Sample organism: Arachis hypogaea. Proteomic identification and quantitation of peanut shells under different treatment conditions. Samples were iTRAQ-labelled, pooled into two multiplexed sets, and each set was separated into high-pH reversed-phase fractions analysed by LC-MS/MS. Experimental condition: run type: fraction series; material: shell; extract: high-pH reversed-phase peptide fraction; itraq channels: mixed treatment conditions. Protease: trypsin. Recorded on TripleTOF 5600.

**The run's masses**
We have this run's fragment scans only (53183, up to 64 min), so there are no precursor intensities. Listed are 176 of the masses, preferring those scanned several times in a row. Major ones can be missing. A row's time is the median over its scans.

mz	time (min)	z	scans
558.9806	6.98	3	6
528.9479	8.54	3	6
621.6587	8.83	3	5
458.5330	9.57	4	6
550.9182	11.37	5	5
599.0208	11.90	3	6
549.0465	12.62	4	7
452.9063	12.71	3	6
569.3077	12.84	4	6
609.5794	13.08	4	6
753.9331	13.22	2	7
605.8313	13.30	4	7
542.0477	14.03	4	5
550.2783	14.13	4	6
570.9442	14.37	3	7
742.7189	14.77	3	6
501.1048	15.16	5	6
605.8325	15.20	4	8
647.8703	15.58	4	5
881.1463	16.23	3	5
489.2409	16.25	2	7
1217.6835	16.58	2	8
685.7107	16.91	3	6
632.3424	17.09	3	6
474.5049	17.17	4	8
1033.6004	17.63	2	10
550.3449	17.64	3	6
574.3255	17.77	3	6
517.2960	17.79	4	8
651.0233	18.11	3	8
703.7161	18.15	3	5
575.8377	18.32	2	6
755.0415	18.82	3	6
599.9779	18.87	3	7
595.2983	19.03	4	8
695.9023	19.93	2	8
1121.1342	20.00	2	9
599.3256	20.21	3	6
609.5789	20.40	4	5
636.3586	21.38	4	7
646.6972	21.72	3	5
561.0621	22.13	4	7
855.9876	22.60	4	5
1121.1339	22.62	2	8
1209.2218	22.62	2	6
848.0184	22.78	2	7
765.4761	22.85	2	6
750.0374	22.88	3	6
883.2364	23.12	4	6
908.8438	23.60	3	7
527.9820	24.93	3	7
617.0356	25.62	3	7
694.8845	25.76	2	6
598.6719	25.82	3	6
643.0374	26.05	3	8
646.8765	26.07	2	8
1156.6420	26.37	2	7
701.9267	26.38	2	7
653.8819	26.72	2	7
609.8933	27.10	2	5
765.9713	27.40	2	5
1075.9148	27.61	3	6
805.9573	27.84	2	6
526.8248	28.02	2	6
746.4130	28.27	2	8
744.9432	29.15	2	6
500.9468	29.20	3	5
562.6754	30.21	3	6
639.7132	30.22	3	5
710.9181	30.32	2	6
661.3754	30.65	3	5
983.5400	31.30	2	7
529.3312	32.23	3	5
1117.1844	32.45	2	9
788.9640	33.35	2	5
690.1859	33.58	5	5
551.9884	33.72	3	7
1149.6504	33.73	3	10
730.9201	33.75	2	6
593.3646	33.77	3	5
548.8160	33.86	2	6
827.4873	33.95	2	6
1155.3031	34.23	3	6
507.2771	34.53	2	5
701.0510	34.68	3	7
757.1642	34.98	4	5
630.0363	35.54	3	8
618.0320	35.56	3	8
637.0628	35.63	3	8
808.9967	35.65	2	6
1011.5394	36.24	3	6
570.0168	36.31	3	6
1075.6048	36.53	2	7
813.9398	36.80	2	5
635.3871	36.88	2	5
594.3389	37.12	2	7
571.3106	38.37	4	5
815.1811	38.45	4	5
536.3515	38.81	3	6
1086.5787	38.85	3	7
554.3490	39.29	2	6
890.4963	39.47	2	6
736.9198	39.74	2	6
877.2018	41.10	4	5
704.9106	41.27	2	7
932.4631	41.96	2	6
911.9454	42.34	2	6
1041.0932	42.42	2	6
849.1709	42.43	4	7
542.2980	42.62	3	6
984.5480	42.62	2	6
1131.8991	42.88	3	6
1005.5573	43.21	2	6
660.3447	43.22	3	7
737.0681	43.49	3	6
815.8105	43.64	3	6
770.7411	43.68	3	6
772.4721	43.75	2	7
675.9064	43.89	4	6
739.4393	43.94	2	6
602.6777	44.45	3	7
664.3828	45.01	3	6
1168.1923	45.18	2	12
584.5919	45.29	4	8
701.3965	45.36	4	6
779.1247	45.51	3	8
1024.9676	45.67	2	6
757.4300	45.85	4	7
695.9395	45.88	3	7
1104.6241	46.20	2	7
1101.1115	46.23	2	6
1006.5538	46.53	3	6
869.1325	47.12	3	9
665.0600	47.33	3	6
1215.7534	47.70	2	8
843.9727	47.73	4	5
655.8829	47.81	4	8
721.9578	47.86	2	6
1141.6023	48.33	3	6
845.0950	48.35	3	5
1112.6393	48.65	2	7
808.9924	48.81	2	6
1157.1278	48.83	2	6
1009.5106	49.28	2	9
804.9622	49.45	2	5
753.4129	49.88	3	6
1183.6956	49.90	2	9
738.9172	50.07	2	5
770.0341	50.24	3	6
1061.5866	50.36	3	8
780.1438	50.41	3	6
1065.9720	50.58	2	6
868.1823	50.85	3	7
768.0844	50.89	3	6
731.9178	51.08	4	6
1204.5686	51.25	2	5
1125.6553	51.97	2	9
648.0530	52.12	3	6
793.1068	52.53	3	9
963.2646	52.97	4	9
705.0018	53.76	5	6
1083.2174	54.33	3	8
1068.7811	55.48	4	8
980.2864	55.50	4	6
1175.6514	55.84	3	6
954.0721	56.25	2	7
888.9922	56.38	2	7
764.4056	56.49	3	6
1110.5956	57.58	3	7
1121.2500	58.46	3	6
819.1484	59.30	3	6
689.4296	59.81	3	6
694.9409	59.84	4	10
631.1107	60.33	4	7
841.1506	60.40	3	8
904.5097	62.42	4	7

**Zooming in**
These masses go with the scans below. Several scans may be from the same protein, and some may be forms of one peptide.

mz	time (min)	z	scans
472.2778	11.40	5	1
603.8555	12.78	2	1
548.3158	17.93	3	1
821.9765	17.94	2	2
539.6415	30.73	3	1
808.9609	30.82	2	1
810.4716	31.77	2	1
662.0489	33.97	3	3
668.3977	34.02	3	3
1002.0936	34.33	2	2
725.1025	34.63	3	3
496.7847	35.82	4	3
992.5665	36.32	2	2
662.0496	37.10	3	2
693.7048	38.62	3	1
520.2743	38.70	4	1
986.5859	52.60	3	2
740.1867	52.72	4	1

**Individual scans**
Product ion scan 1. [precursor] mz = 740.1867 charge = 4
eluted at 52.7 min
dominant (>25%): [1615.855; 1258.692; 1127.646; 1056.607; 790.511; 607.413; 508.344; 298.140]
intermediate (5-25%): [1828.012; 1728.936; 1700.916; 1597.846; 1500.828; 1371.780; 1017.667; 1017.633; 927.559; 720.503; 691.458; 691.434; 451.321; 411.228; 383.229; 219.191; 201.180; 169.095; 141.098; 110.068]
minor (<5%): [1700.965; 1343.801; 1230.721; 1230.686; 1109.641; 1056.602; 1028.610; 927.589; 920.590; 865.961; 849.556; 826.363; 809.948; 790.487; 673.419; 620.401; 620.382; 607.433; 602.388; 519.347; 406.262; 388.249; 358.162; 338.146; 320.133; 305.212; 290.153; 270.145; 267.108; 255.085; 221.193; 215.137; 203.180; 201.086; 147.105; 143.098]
Candidates, best first:
#1 [+304.2054]-TLTAVHEAMLEDIVLPAEIVGK[+304.2054]	very strong
Protein: 40S ribosomal protein S7 (Ahy_B05g075091, A0A444Z0F7)
Ions assigned:
internal HE 267.108
internal PAE 298.140
internal HEA 338.146
internal LED 358.162
b1 406.262
internal LPAE 411.228
y1 451.321
y2 508.344
b2 519.347
b3-H2O 602.388
y3 607.413
b3 620.401
b4-H2O 673.419
b4 691.434
y4 720.503
b5 790.487
y5 849.556
y6 920.590
b6 927.559
y7 1017.633
a7 1028.610
b7 1056.602
b8-H2O 1109.641
b8 1127.646
a9 1230.686
b9 1258.692
b10 1371.780
b11 1500.828
b12-H2O 1597.846
b12 1615.855
b13 1728.936
b14 1828.012

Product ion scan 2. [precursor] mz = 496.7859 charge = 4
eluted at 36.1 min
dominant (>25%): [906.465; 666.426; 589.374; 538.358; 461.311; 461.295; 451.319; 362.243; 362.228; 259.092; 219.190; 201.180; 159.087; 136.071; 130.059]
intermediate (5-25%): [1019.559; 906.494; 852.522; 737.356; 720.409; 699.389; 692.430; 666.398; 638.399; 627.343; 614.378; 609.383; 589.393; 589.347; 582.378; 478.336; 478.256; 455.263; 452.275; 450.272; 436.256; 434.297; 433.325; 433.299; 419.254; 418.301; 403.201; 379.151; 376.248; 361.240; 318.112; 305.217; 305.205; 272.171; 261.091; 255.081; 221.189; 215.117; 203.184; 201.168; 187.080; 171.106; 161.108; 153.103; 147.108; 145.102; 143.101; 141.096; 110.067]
Candidates, best first:
#1 [+304.2054]-GVQMEGLLWGASK[+304.2054]	very strong
Protein: Translation elongation factor EF1B beta/delta subunit guanine nucleotide exchange domain-containing protein (Ahy_B09g095099, A0A444XCY9)
Ions assigned:
internal MEG 318.112
b1 362.228
a2 433.299
y1-NH3 434.297
y1 451.319
b2 461.295
y2 538.358
y3 609.383
y4 666.398
b4 720.409
b6 906.465
b7 1019.559

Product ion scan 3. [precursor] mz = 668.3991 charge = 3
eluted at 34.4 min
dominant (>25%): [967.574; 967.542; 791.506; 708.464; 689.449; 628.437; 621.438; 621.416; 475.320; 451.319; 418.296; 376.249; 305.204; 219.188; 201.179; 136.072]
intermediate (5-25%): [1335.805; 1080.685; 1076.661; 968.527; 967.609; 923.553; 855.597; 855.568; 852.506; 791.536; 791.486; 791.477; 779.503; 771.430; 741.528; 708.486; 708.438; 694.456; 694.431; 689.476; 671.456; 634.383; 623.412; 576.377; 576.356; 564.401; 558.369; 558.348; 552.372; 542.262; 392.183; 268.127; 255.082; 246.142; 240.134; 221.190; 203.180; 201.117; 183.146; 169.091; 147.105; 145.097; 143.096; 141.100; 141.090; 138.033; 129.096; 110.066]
Candidates, best first:
#1 [+304.2054]-AVTLYDLGSASGLK[+304.2054]	very strong
Protein: Translation elongation factor EF1B beta/delta subunit guanine nucleotide exchange domain-containing protein (Ahy_B09g095099, A0A444XCY9)
Ions assigned:
b1 376.249
internal LYD 392.183
y1 451.319
b2 475.320
b3-H2O 558.348
y2 564.401
b3 576.356
y3 621.416
b4 689.449
y4 708.464
y5 779.503
b5 852.506
y7 923.553
b6 967.542

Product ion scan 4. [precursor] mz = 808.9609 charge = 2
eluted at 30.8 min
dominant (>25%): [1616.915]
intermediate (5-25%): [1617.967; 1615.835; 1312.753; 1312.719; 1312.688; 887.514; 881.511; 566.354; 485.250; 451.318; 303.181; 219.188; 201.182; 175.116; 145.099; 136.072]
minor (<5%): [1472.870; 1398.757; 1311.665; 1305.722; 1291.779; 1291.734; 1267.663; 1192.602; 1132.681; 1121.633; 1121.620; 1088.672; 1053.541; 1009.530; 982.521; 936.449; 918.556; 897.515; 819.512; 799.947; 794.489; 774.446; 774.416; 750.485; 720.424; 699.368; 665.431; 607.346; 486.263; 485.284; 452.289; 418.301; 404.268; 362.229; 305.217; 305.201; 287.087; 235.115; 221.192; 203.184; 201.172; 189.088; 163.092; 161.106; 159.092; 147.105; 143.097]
Candidates, best first:
#1 [+304.2054]-GTGSLVVVDFYR	strong
Protein: Thioredoxin-like 4, chloroplastic (Ahy_A04g019220, A0A445DFI7)
Ions assigned:
y1 175.116
b1 362.229
y3 485.250
b4 607.346
b5 720.424
precursor-H2O++ 799.947
b7 918.556

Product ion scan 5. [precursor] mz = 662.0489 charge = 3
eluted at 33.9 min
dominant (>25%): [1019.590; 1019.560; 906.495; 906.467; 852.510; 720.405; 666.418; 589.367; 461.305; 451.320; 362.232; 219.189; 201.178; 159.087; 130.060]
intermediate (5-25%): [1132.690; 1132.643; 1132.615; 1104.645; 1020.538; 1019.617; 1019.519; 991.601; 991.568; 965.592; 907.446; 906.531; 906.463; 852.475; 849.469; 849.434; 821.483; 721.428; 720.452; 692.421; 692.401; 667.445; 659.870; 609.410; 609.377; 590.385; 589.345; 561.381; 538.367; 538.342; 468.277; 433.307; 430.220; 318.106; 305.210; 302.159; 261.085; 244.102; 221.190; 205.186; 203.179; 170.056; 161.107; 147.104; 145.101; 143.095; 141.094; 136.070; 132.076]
The same neutral mass as scan 2, in a different charge state, but 2 min earlier. Shared peaks include scan 2's b1, b2, b4, b6, b7, y1 and y3.
Candidates, best first:
#1 [+304.2054]-GVQMEGLLWGASK[+304.2054]	very strong
Protein: Translation elongation factor EF1B beta/delta subunit guanine nucleotide exchange domain-containing protein (Ahy_B09g095099, A0A444XCY9)
Ions assigned:
b1 362.232
a2 433.307
y1 451.320
b2 461.305
y2 538.342
b3 589.367
y3 609.377
y4 666.418
b4 720.405
b5 849.434
y5 852.475
b6 906.467
b7 1019.560
a8 1104.645
b8 1132.643

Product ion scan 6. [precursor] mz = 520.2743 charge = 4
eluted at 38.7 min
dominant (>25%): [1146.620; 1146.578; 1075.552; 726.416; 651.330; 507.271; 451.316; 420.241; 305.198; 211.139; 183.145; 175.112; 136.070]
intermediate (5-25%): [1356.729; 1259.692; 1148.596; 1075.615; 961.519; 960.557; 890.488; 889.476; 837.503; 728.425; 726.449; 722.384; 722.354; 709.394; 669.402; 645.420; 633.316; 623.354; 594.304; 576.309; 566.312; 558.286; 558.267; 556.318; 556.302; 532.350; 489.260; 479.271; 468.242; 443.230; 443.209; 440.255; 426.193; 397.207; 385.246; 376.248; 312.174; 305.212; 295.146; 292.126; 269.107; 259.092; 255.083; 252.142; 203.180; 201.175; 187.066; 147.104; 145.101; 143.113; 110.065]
Candidates, best first:
#1 [+304.2054]-DSSGAPLADAYGLLMHR	very strong
Protein: Serine/threonine-protein phosphatase (Ahy_A02g006024, A0A445E8Z0)
Ions assigned:
internal MH 269.107
y2-NH3 295.146
cleaved tag 305.212
y2 312.174
internal PLAD 397.207
b1 420.241
y3-NH3 426.193
a2 479.271
b2-H2O 489.260
b2 507.271
y4 556.302
a3 566.312
b3 594.304
b4-H2O 633.316
b4 651.330
y6-NH3 709.394
b5 722.354
y6 726.416
y7 889.476
y9 1075.552
y10 1146.578
y12 1356.729

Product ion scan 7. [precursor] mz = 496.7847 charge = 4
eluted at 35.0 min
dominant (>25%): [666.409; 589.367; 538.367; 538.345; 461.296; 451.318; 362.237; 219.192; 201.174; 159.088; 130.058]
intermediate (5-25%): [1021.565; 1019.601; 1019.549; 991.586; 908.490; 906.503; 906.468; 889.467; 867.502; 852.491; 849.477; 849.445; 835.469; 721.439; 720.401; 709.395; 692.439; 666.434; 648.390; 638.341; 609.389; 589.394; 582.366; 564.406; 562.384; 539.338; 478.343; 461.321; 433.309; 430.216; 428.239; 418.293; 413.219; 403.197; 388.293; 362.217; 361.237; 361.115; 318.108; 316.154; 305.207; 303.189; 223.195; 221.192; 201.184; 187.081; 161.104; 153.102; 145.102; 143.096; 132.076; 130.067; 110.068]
The same precursor as scan 2. The peaks in common include that scan's b2, b4, b6, b7, y1, y2, y3 and y4.
Candidates, best first:
#1 [+304.2054]-GVQMEGLLWGASK[+304.2054]	very strong
Protein: Translation elongation factor EF1B beta/delta subunit guanine nucleotide exchange domain-containing protein (Ahy_B09g095099, A0A444XCY9)
Ions assigned:
b1 362.237
a2 433.309
y1 451.318
b2 461.296
y2 538.345
b3 589.367
y3 609.389
y4-H2O 648.390
y4 666.409
b4 720.401
y5-NH3 835.469
b5 849.445
y5 852.491
b6 906.468
b7 1019.549

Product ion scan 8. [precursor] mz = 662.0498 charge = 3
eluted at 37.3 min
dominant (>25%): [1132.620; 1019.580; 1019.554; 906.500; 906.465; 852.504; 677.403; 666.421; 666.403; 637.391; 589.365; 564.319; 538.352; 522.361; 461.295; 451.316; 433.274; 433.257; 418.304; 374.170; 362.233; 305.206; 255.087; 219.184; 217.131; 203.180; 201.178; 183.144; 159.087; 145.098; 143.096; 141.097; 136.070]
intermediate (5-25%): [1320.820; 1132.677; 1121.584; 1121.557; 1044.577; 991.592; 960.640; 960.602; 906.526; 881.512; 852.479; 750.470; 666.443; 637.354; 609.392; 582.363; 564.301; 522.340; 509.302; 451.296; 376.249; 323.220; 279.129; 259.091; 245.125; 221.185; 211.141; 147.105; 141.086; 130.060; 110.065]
The same precursor as scan 5, but 3 min later. Shared peaks include that scan's b3, b6, b7, b8, y1, y2, y4 and y5.
Candidates, best first:
#1 [+304.2054]-GVQMEGLLWGASK[+304.2054]	very strong
Protein: Translation elongation factor EF1B beta/delta subunit guanine nucleotide exchange domain-containing protein (Ahy_B09g095099, A0A444XCY9)
Ions assigned:
b1 362.233
y1 451.316
b2 461.295
y2 538.352
b3 589.365
y3 609.392
y4 666.403
y5 852.479
b6 906.465
b7 1019.554
b8 1132.620

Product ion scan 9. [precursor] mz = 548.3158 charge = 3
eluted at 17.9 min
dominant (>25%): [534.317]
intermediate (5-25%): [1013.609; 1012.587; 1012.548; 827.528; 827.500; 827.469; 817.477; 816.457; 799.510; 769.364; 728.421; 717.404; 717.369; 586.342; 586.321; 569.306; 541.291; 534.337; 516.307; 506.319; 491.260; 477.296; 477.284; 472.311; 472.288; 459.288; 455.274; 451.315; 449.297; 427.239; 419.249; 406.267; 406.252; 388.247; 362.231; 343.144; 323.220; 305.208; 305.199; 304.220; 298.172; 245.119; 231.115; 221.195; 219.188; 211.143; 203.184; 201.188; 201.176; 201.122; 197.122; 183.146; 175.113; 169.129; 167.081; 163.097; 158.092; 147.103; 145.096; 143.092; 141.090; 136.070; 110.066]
Candidates, best first:
#1 [+304.2054]-TAGPPVVMNPISR	very strong
Protein: Ozone-responsive stress-related protein (Ahy_A06g026759, A0A445CLI3)
Ions assigned:
y1-NH3 158.092
internal MNP 343.144
b1 406.267
internal PVVM 427.239
a2 449.297
b2-H2O 459.288
y4 472.288
b2 477.296
a3 506.319
b3-H2O 516.307
b3 534.317
y5-NH3 569.306
y5 586.321
y6 717.369
b5 728.421
b6 827.500
y9 1012.548

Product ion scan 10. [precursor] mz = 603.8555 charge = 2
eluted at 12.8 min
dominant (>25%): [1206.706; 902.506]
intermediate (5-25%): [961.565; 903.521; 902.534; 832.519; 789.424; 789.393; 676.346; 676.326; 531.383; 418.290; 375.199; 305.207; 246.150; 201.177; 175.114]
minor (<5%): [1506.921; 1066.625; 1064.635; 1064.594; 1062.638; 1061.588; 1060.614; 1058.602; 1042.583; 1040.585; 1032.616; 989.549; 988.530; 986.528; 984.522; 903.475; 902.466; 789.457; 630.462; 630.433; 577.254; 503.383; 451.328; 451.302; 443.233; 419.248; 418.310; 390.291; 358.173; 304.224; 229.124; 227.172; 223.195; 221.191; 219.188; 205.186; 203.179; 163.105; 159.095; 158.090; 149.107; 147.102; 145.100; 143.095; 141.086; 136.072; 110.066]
Candidates, best first:
#1 [+304.2054]-LIVSDEAR	very strong
Protein: ATP synthase subunit d, mitochondrial (Ahy_A09g041504, A0A444XT34)
Ions assigned:
y1-NH3 158.090
y3-NH3 358.173
y3 375.199
b1 418.290
a2 503.383
b2 531.383
y5 577.254
y6 676.326
y7 789.424
b5 832.519
b6 961.565
precursor 1206.706

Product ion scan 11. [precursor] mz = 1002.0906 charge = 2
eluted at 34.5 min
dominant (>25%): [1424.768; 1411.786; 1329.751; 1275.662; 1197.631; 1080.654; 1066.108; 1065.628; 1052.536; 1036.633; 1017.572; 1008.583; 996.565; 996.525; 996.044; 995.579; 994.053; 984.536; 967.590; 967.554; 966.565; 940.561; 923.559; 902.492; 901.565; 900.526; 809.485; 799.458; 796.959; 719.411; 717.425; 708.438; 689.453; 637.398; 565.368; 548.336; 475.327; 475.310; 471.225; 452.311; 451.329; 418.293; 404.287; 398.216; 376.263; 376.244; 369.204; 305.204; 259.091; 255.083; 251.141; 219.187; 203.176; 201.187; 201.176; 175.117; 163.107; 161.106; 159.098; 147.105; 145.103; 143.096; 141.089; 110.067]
The same neutral mass as scan 3, in a different charge state and at about the same time. Recurring here: scan 3's b1, b2, b4, b6 and y7.
Candidates, best first:
#1 [+304.2054]-AVTLYDLGSASGLK[+304.2054]	strong
Protein: Translation elongation factor EF1B beta/delta subunit guanine nucleotide exchange domain-containing protein (Ahy_B09g095099, A0A444XCY9)
Ions assigned:
b1 376.244
b2 475.310
b4 689.453
y7 923.559
b6 967.554
y8 1036.633

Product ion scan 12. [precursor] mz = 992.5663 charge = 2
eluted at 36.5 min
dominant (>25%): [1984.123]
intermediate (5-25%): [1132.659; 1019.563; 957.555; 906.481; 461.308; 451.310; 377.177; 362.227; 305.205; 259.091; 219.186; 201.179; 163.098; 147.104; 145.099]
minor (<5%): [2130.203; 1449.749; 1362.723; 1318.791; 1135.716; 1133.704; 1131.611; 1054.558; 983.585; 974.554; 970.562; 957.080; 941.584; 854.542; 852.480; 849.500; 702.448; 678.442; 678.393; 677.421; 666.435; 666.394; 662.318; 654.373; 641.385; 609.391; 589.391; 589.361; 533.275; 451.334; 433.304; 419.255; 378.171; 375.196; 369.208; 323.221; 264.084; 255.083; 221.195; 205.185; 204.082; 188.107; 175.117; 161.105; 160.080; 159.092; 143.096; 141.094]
Same neutral mass as scan 2, in a different charge state and at about the same time. The peaks in common include scan 2's b1, b6, b7, y1 and y3.
Candidates, best first:
#1 [+304.2054]-GVQMEGLLWGASK[+304.2054]	very strong
Protein: Translation elongation factor EF1B beta/delta subunit guanine nucleotide exchange domain-containing protein (Ahy_B09g095099, A0A444XCY9)
Ions assigned:
W immonium 159.092
b1 362.227
a2 433.304
y1 451.310
b2 461.308
b3 589.361
y3 609.391
y5 852.480
b6 906.481
b7 1019.563
precursor 1984.123

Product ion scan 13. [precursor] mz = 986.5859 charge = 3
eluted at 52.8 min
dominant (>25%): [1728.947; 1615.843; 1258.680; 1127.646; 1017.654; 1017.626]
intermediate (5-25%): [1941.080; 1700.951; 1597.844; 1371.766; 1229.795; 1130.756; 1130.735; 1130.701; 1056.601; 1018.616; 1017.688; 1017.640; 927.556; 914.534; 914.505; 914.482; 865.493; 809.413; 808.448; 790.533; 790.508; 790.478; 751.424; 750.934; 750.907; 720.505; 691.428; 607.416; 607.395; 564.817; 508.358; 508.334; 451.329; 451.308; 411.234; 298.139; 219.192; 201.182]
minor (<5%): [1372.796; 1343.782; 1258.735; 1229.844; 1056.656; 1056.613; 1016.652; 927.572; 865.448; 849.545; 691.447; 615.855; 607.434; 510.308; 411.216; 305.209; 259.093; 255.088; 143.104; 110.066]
The same neutral mass as scan 1, at another charge and at about the same time. Recurring here: scan 1's b12, b13, y1, y2, y3, y4, y5 and y7.
Candidates, best first:
#1 [+304.2054]-TLTAVHEAMLEDIVLPAEIVGK[+304.2054]	very strong
Protein: 40S ribosomal protein S7 (Ahy_B05g075091, A0A444Z0F7)
Ions assigned:
y1 451.329
y2 508.334
y3 607.416
b4 691.428
y4 720.505
b11++ 750.907
b5 790.508
y5 849.545
b14++ 914.505
b6 927.556
y7 1017.626
b7 1056.601
b8 1127.646
y8 1130.701
y9 1229.795
b9 1258.680
a10 1343.782
b10 1371.766
b12-H2O 1597.844
b12 1615.843
b13 1728.947
b15 1941.080

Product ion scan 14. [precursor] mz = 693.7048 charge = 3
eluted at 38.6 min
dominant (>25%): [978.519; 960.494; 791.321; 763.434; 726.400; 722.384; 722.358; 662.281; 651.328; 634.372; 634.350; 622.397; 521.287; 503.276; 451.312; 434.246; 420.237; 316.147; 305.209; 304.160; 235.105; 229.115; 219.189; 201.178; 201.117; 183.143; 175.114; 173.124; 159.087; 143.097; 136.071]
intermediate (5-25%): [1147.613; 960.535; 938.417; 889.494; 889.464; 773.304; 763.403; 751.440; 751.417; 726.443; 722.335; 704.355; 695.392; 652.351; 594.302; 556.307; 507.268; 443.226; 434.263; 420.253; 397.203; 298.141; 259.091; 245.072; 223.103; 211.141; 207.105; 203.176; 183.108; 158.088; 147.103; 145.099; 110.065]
Candidates, best first:
#1 [+304.2054]-DSSGAPLADAYGLLMHR as its M+1 isotope	very strong
Protein: Serine/threonine-protein phosphatase (Ahy_A02g006024, A0A445E8Z0)
Ions assigned:
cleaved tag 305.209
b1 420.237
y3 443.226
b2 507.268
y4 556.307
b3 594.302
b4 651.328
y5-NH3 652.351
b5-H2O 704.355
b5 722.358
y6 726.400
y7 889.464
y8 960.494

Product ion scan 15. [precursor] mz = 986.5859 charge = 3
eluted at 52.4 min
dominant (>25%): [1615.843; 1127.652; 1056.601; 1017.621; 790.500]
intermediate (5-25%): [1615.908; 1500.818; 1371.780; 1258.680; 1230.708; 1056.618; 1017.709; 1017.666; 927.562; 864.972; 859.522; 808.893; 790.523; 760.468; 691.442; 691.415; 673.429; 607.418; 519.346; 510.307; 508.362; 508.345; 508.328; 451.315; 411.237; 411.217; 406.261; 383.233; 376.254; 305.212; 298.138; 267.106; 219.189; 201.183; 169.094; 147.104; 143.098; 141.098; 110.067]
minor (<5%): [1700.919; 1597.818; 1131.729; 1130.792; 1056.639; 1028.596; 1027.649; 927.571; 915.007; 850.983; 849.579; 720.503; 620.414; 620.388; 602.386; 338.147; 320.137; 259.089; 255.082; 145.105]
Same precursor as scan 13 and at about the same time. Shared peaks include that scan's b8, b9, b10, b12, y2, y3, y4 and y7.
Candidates, best first:
#1 [+304.2054]-TLTAVHEAMLEDIVLPAEIVGK[+304.2054]	very strong
Protein: 40S ribosomal protein S7 (Ahy_B05g075091, A0A444Z0F7)
Ions assigned:
cleaved tag 305.212
internal HEA-H2O 320.137
internal HEA 338.147
b1 406.261
y1 451.315
y2 508.345
b2 519.346
b3-H2O 602.386
y3 607.418
b3 620.388
b4-H2O 673.429
b4 691.442
y4 720.503
b5 790.500
b13++ 864.972
b6 927.562
y7 1017.621
b7 1056.601
b8 1127.652
b9 1258.680
b10 1371.780
b11 1500.818
b12-H2O 1597.818
b12 1615.843

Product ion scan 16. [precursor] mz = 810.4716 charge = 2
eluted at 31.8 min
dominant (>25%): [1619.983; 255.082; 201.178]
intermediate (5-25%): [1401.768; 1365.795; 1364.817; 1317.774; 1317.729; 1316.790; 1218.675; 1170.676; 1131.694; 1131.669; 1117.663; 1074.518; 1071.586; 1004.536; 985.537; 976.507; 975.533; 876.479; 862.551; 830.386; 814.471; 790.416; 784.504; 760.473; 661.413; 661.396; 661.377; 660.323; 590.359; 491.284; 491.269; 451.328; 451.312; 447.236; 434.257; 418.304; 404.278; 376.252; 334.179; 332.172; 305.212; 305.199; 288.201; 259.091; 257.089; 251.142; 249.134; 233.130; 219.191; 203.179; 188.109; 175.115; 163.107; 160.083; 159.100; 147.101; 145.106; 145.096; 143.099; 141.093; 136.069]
Candidates, best first: unidentified

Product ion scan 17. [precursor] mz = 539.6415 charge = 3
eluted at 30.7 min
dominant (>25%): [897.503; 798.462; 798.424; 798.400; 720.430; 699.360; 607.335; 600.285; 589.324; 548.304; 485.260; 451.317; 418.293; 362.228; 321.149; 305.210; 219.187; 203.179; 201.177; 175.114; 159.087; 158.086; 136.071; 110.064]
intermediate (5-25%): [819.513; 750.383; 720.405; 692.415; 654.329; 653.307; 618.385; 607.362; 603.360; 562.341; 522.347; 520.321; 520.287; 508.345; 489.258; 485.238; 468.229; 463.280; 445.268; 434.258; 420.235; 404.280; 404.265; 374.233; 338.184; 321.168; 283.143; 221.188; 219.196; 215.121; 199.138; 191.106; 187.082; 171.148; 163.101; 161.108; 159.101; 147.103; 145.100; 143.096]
The same neutral mass as scan 4, at another charge and at about the same time. The peaks in common include that scan's b1, b4, b5 and y3.
Candidates, best first:
#1 [+304.2054]-GTGSLVVVDFYR	very strong
Protein: Thioredoxin-like 4, chloroplastic (Ahy_A04g019220, A0A445DFI7)
Ions assigned:
y2-NH3 321.149
y2 338.184
b1 362.228
b2-H2O 445.268
b2 463.280
y3-NH3 468.229
y3 485.260
b4-H2O 589.324
y4 600.285
b4 607.335
y5 699.360
b5 720.430
y6 798.424
y7 897.503

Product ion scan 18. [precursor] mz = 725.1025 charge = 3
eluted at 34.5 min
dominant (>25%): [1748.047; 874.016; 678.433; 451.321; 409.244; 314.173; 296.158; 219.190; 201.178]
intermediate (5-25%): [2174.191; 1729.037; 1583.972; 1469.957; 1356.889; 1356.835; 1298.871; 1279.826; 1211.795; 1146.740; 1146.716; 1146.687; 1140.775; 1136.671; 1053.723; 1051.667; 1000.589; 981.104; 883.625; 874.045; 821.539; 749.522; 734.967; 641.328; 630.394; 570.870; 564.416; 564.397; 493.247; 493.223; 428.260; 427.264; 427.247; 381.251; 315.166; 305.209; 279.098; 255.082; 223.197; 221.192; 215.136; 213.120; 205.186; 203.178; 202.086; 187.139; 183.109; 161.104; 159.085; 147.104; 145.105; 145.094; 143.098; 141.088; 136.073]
Candidates, best first:
#1 [+42.0106]-AVTLYDLGSASGLK[+304.2054]K[+304.2054]	very strong
Protein: Translation elongation factor EF1B beta/delta subunit guanine nucleotide exchange domain-containing protein (Ahy_B09g095099, A0A444XCY9)
Ions assigned:
Y immonium 136.073
b2 213.120
internal YD 279.098
b3-H2O 296.158
b3 314.173
b4-H2O 409.244
b4 427.247
y1 451.321
y8++ 678.433
y9++ 734.967
y11++ 874.016
y2 883.625
y4 1053.723
y5 1140.775
y6 1211.795
y10 1583.972
y11-H2O 1729.037

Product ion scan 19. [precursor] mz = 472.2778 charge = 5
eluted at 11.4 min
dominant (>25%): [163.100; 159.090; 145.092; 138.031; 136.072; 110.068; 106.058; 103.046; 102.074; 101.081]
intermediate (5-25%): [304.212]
Candidates, best first: not identified

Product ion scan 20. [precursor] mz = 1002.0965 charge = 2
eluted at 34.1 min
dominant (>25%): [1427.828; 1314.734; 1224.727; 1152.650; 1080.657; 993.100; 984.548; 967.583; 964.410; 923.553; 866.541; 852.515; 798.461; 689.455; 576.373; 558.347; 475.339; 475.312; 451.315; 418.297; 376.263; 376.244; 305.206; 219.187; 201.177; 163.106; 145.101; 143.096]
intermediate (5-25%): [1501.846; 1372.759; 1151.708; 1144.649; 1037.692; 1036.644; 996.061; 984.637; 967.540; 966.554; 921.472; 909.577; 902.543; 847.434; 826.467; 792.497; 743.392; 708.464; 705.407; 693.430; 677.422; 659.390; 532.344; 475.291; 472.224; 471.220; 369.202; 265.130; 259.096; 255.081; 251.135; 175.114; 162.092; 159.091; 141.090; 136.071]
Same neutral mass as scan 3, at another charge and at about the same time. Shared peaks include scan 3's b1, b2, b4, b5, b6, y1, y4 and y7.
Candidates, best first:
#1 [+304.2054]-AVTLYDLGSASGLK[+304.2054]	very strong
Protein: Translation elongation factor EF1B beta/delta subunit guanine nucleotide exchange domain-containing protein (Ahy_B09g095099, A0A444XCY9)
Ions assigned:
b1 376.244
y1 451.315
b2 475.312
b3-H2O 558.347
b3 576.373
b4 689.455
y11-H2O++ 705.407
y4 708.464
b5 852.515
y6 866.541
y7 923.553
b6 967.540
precursor-H2O++ 993.100
y8 1036.644
y10 1314.734
y11 1427.828

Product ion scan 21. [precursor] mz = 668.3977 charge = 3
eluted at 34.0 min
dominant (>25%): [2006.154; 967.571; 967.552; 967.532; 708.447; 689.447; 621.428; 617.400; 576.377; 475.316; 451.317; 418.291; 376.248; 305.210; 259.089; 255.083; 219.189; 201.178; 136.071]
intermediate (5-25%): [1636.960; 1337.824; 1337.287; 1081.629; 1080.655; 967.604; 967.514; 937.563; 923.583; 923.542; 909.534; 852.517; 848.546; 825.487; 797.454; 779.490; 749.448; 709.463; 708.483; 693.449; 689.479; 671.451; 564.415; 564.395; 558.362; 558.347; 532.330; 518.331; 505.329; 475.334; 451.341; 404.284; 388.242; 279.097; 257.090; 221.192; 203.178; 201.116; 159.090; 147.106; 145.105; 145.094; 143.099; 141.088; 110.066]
The same precursor as scan 3 and at about the same time. Recurring here: that scan's b5, b6, y1, y2, y3, y4, y5 and y7.
Candidates, best first:
#1 [+304.2054]-AVTLYDLGSASGLK[+304.2054]	very strong
Protein: Translation elongation factor EF1B beta/delta subunit guanine nucleotide exchange domain-containing protein (Ahy_B09g095099, A0A444XCY9)
Ions assigned:
cleaved tag 305.210
b1 376.248
y1 451.317
b2 475.316
b3-H2O 558.362
y2 564.395
y3 621.428
b4 689.447
y4 708.447
y5 779.490
b5 852.517
y7 923.542
b6 967.532

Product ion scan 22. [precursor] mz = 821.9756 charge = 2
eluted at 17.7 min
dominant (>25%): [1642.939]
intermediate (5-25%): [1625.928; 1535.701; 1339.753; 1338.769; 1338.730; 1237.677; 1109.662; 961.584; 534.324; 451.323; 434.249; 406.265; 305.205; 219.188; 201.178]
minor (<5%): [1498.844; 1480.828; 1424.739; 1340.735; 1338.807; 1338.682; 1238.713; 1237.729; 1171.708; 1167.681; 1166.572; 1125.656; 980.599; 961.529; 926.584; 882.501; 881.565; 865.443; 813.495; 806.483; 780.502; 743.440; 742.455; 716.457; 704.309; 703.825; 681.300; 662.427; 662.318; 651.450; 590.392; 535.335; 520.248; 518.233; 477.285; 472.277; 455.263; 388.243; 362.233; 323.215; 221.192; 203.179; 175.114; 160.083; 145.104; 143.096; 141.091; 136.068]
Candidates, best first:
#1 [+304.2054]-TAGPPVVMNPISR	weak
Protein: Ozone-responsive stress-related protein (Ahy_A06g026759, A0A445CLI3), if the peptide is right
Ions assigned:
b1 406.265
y4-NH3 455.263
b3 534.324
y12 1237.677

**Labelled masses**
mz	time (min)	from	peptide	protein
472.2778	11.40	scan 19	unassigned	-
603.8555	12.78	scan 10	[+304.2054]-LIVSDEAR	ATP synthase subunit d, mitochondrial (A0A444XT34)
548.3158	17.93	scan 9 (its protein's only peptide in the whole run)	[+304.2054]-TAGPPVVMNPISR	Ozone-responsive stress-related protein (A0A445CLI3) (rests on one peptide)
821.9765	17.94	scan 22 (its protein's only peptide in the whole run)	[+304.2054]-TAGPPVVMNPISR (uncertain)	Ozone-responsive stress-related protein (A0A445CLI3), if the peptide is right (rests on one peptide)
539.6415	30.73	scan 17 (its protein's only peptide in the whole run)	[+304.2054]-GTGSLVVVDFYR	Thioredoxin-like 4, chloroplastic (A0A445DFI7) (rests on one peptide)
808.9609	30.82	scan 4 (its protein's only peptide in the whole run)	[+304.2054]-GTGSLVVVDFYR	Thioredoxin-like 4, chloroplastic (A0A445DFI7) (rests on one peptide)
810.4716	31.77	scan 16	unassigned	-
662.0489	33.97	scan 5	[+304.2054]-GVQMEGLLWGASK[+304.2054]	Translation elongation factor EF1B beta/delta subunit guanine nucleotide exchange domain-containing protein (A0A444XCY9)
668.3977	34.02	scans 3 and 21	[+304.2054]-AVTLYDLGSASGLK[+304.2054]	Translation elongation factor EF1B beta/delta subunit guanine nucleotide exchange domain-containing protein (A0A444XCY9)
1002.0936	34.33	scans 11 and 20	[+304.2054]-AVTLYDLGSASGLK[+304.2054]	Translation elongation factor EF1B beta/delta subunit guanine nucleotide exchange domain-containing protein (A0A444XCY9)
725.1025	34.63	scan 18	[+42.0106]-AVTLYDLGSASGLK[+304.2054]K[+304.2054]	Translation elongation factor EF1B beta/delta subunit guanine nucleotide exchange domain-containing protein (A0A444XCY9)
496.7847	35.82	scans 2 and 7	[+304.2054]-GVQMEGLLWGASK[+304.2054]	Translation elongation factor EF1B beta/delta subunit guanine nucleotide exchange domain-containing protein (A0A444XCY9)
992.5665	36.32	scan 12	[+304.2054]-GVQMEGLLWGASK[+304.2054]	Translation elongation factor EF1B beta/delta subunit guanine nucleotide exchange domain-containing protein (A0A444XCY9)
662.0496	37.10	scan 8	[+304.2054]-GVQMEGLLWGASK[+304.2054]	Translation elongation factor EF1B beta/delta subunit guanine nucleotide exchange domain-containing protein (A0A444XCY9)
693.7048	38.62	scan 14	[+304.2054]-DSSGAPLADAYGLLMHR as its M+1 isotope	Serine/threonine-protein phosphatase (A0A445E8Z0)
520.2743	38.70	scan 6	[+304.2054]-DSSGAPLADAYGLLMHR	Serine/threonine-protein phosphatase (A0A445E8Z0)
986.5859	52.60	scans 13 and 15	[+304.2054]-TLTAVHEAMLEDIVLPAEIVGK[+304.2054]	40S ribosomal protein S7 (A0A444Z0F7)
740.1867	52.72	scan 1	[+304.2054]-TLTAVHEAMLEDIVLPAEIVGK[+304.2054]	40S ribosomal protein S7 (A0A444Z0F7)

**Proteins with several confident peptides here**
- Scans 2, 3, 5, 7, 8, 11, 12, 18, 20 and 21: 3 peptides of Translation elongation factor EF1B beta/delta subunit guanine nucleotide exchange domain-containing protein (Ahy_B09g095099, A0A444XCY9). These scans cover residues 8-22 and 171-183 of its 235 residues.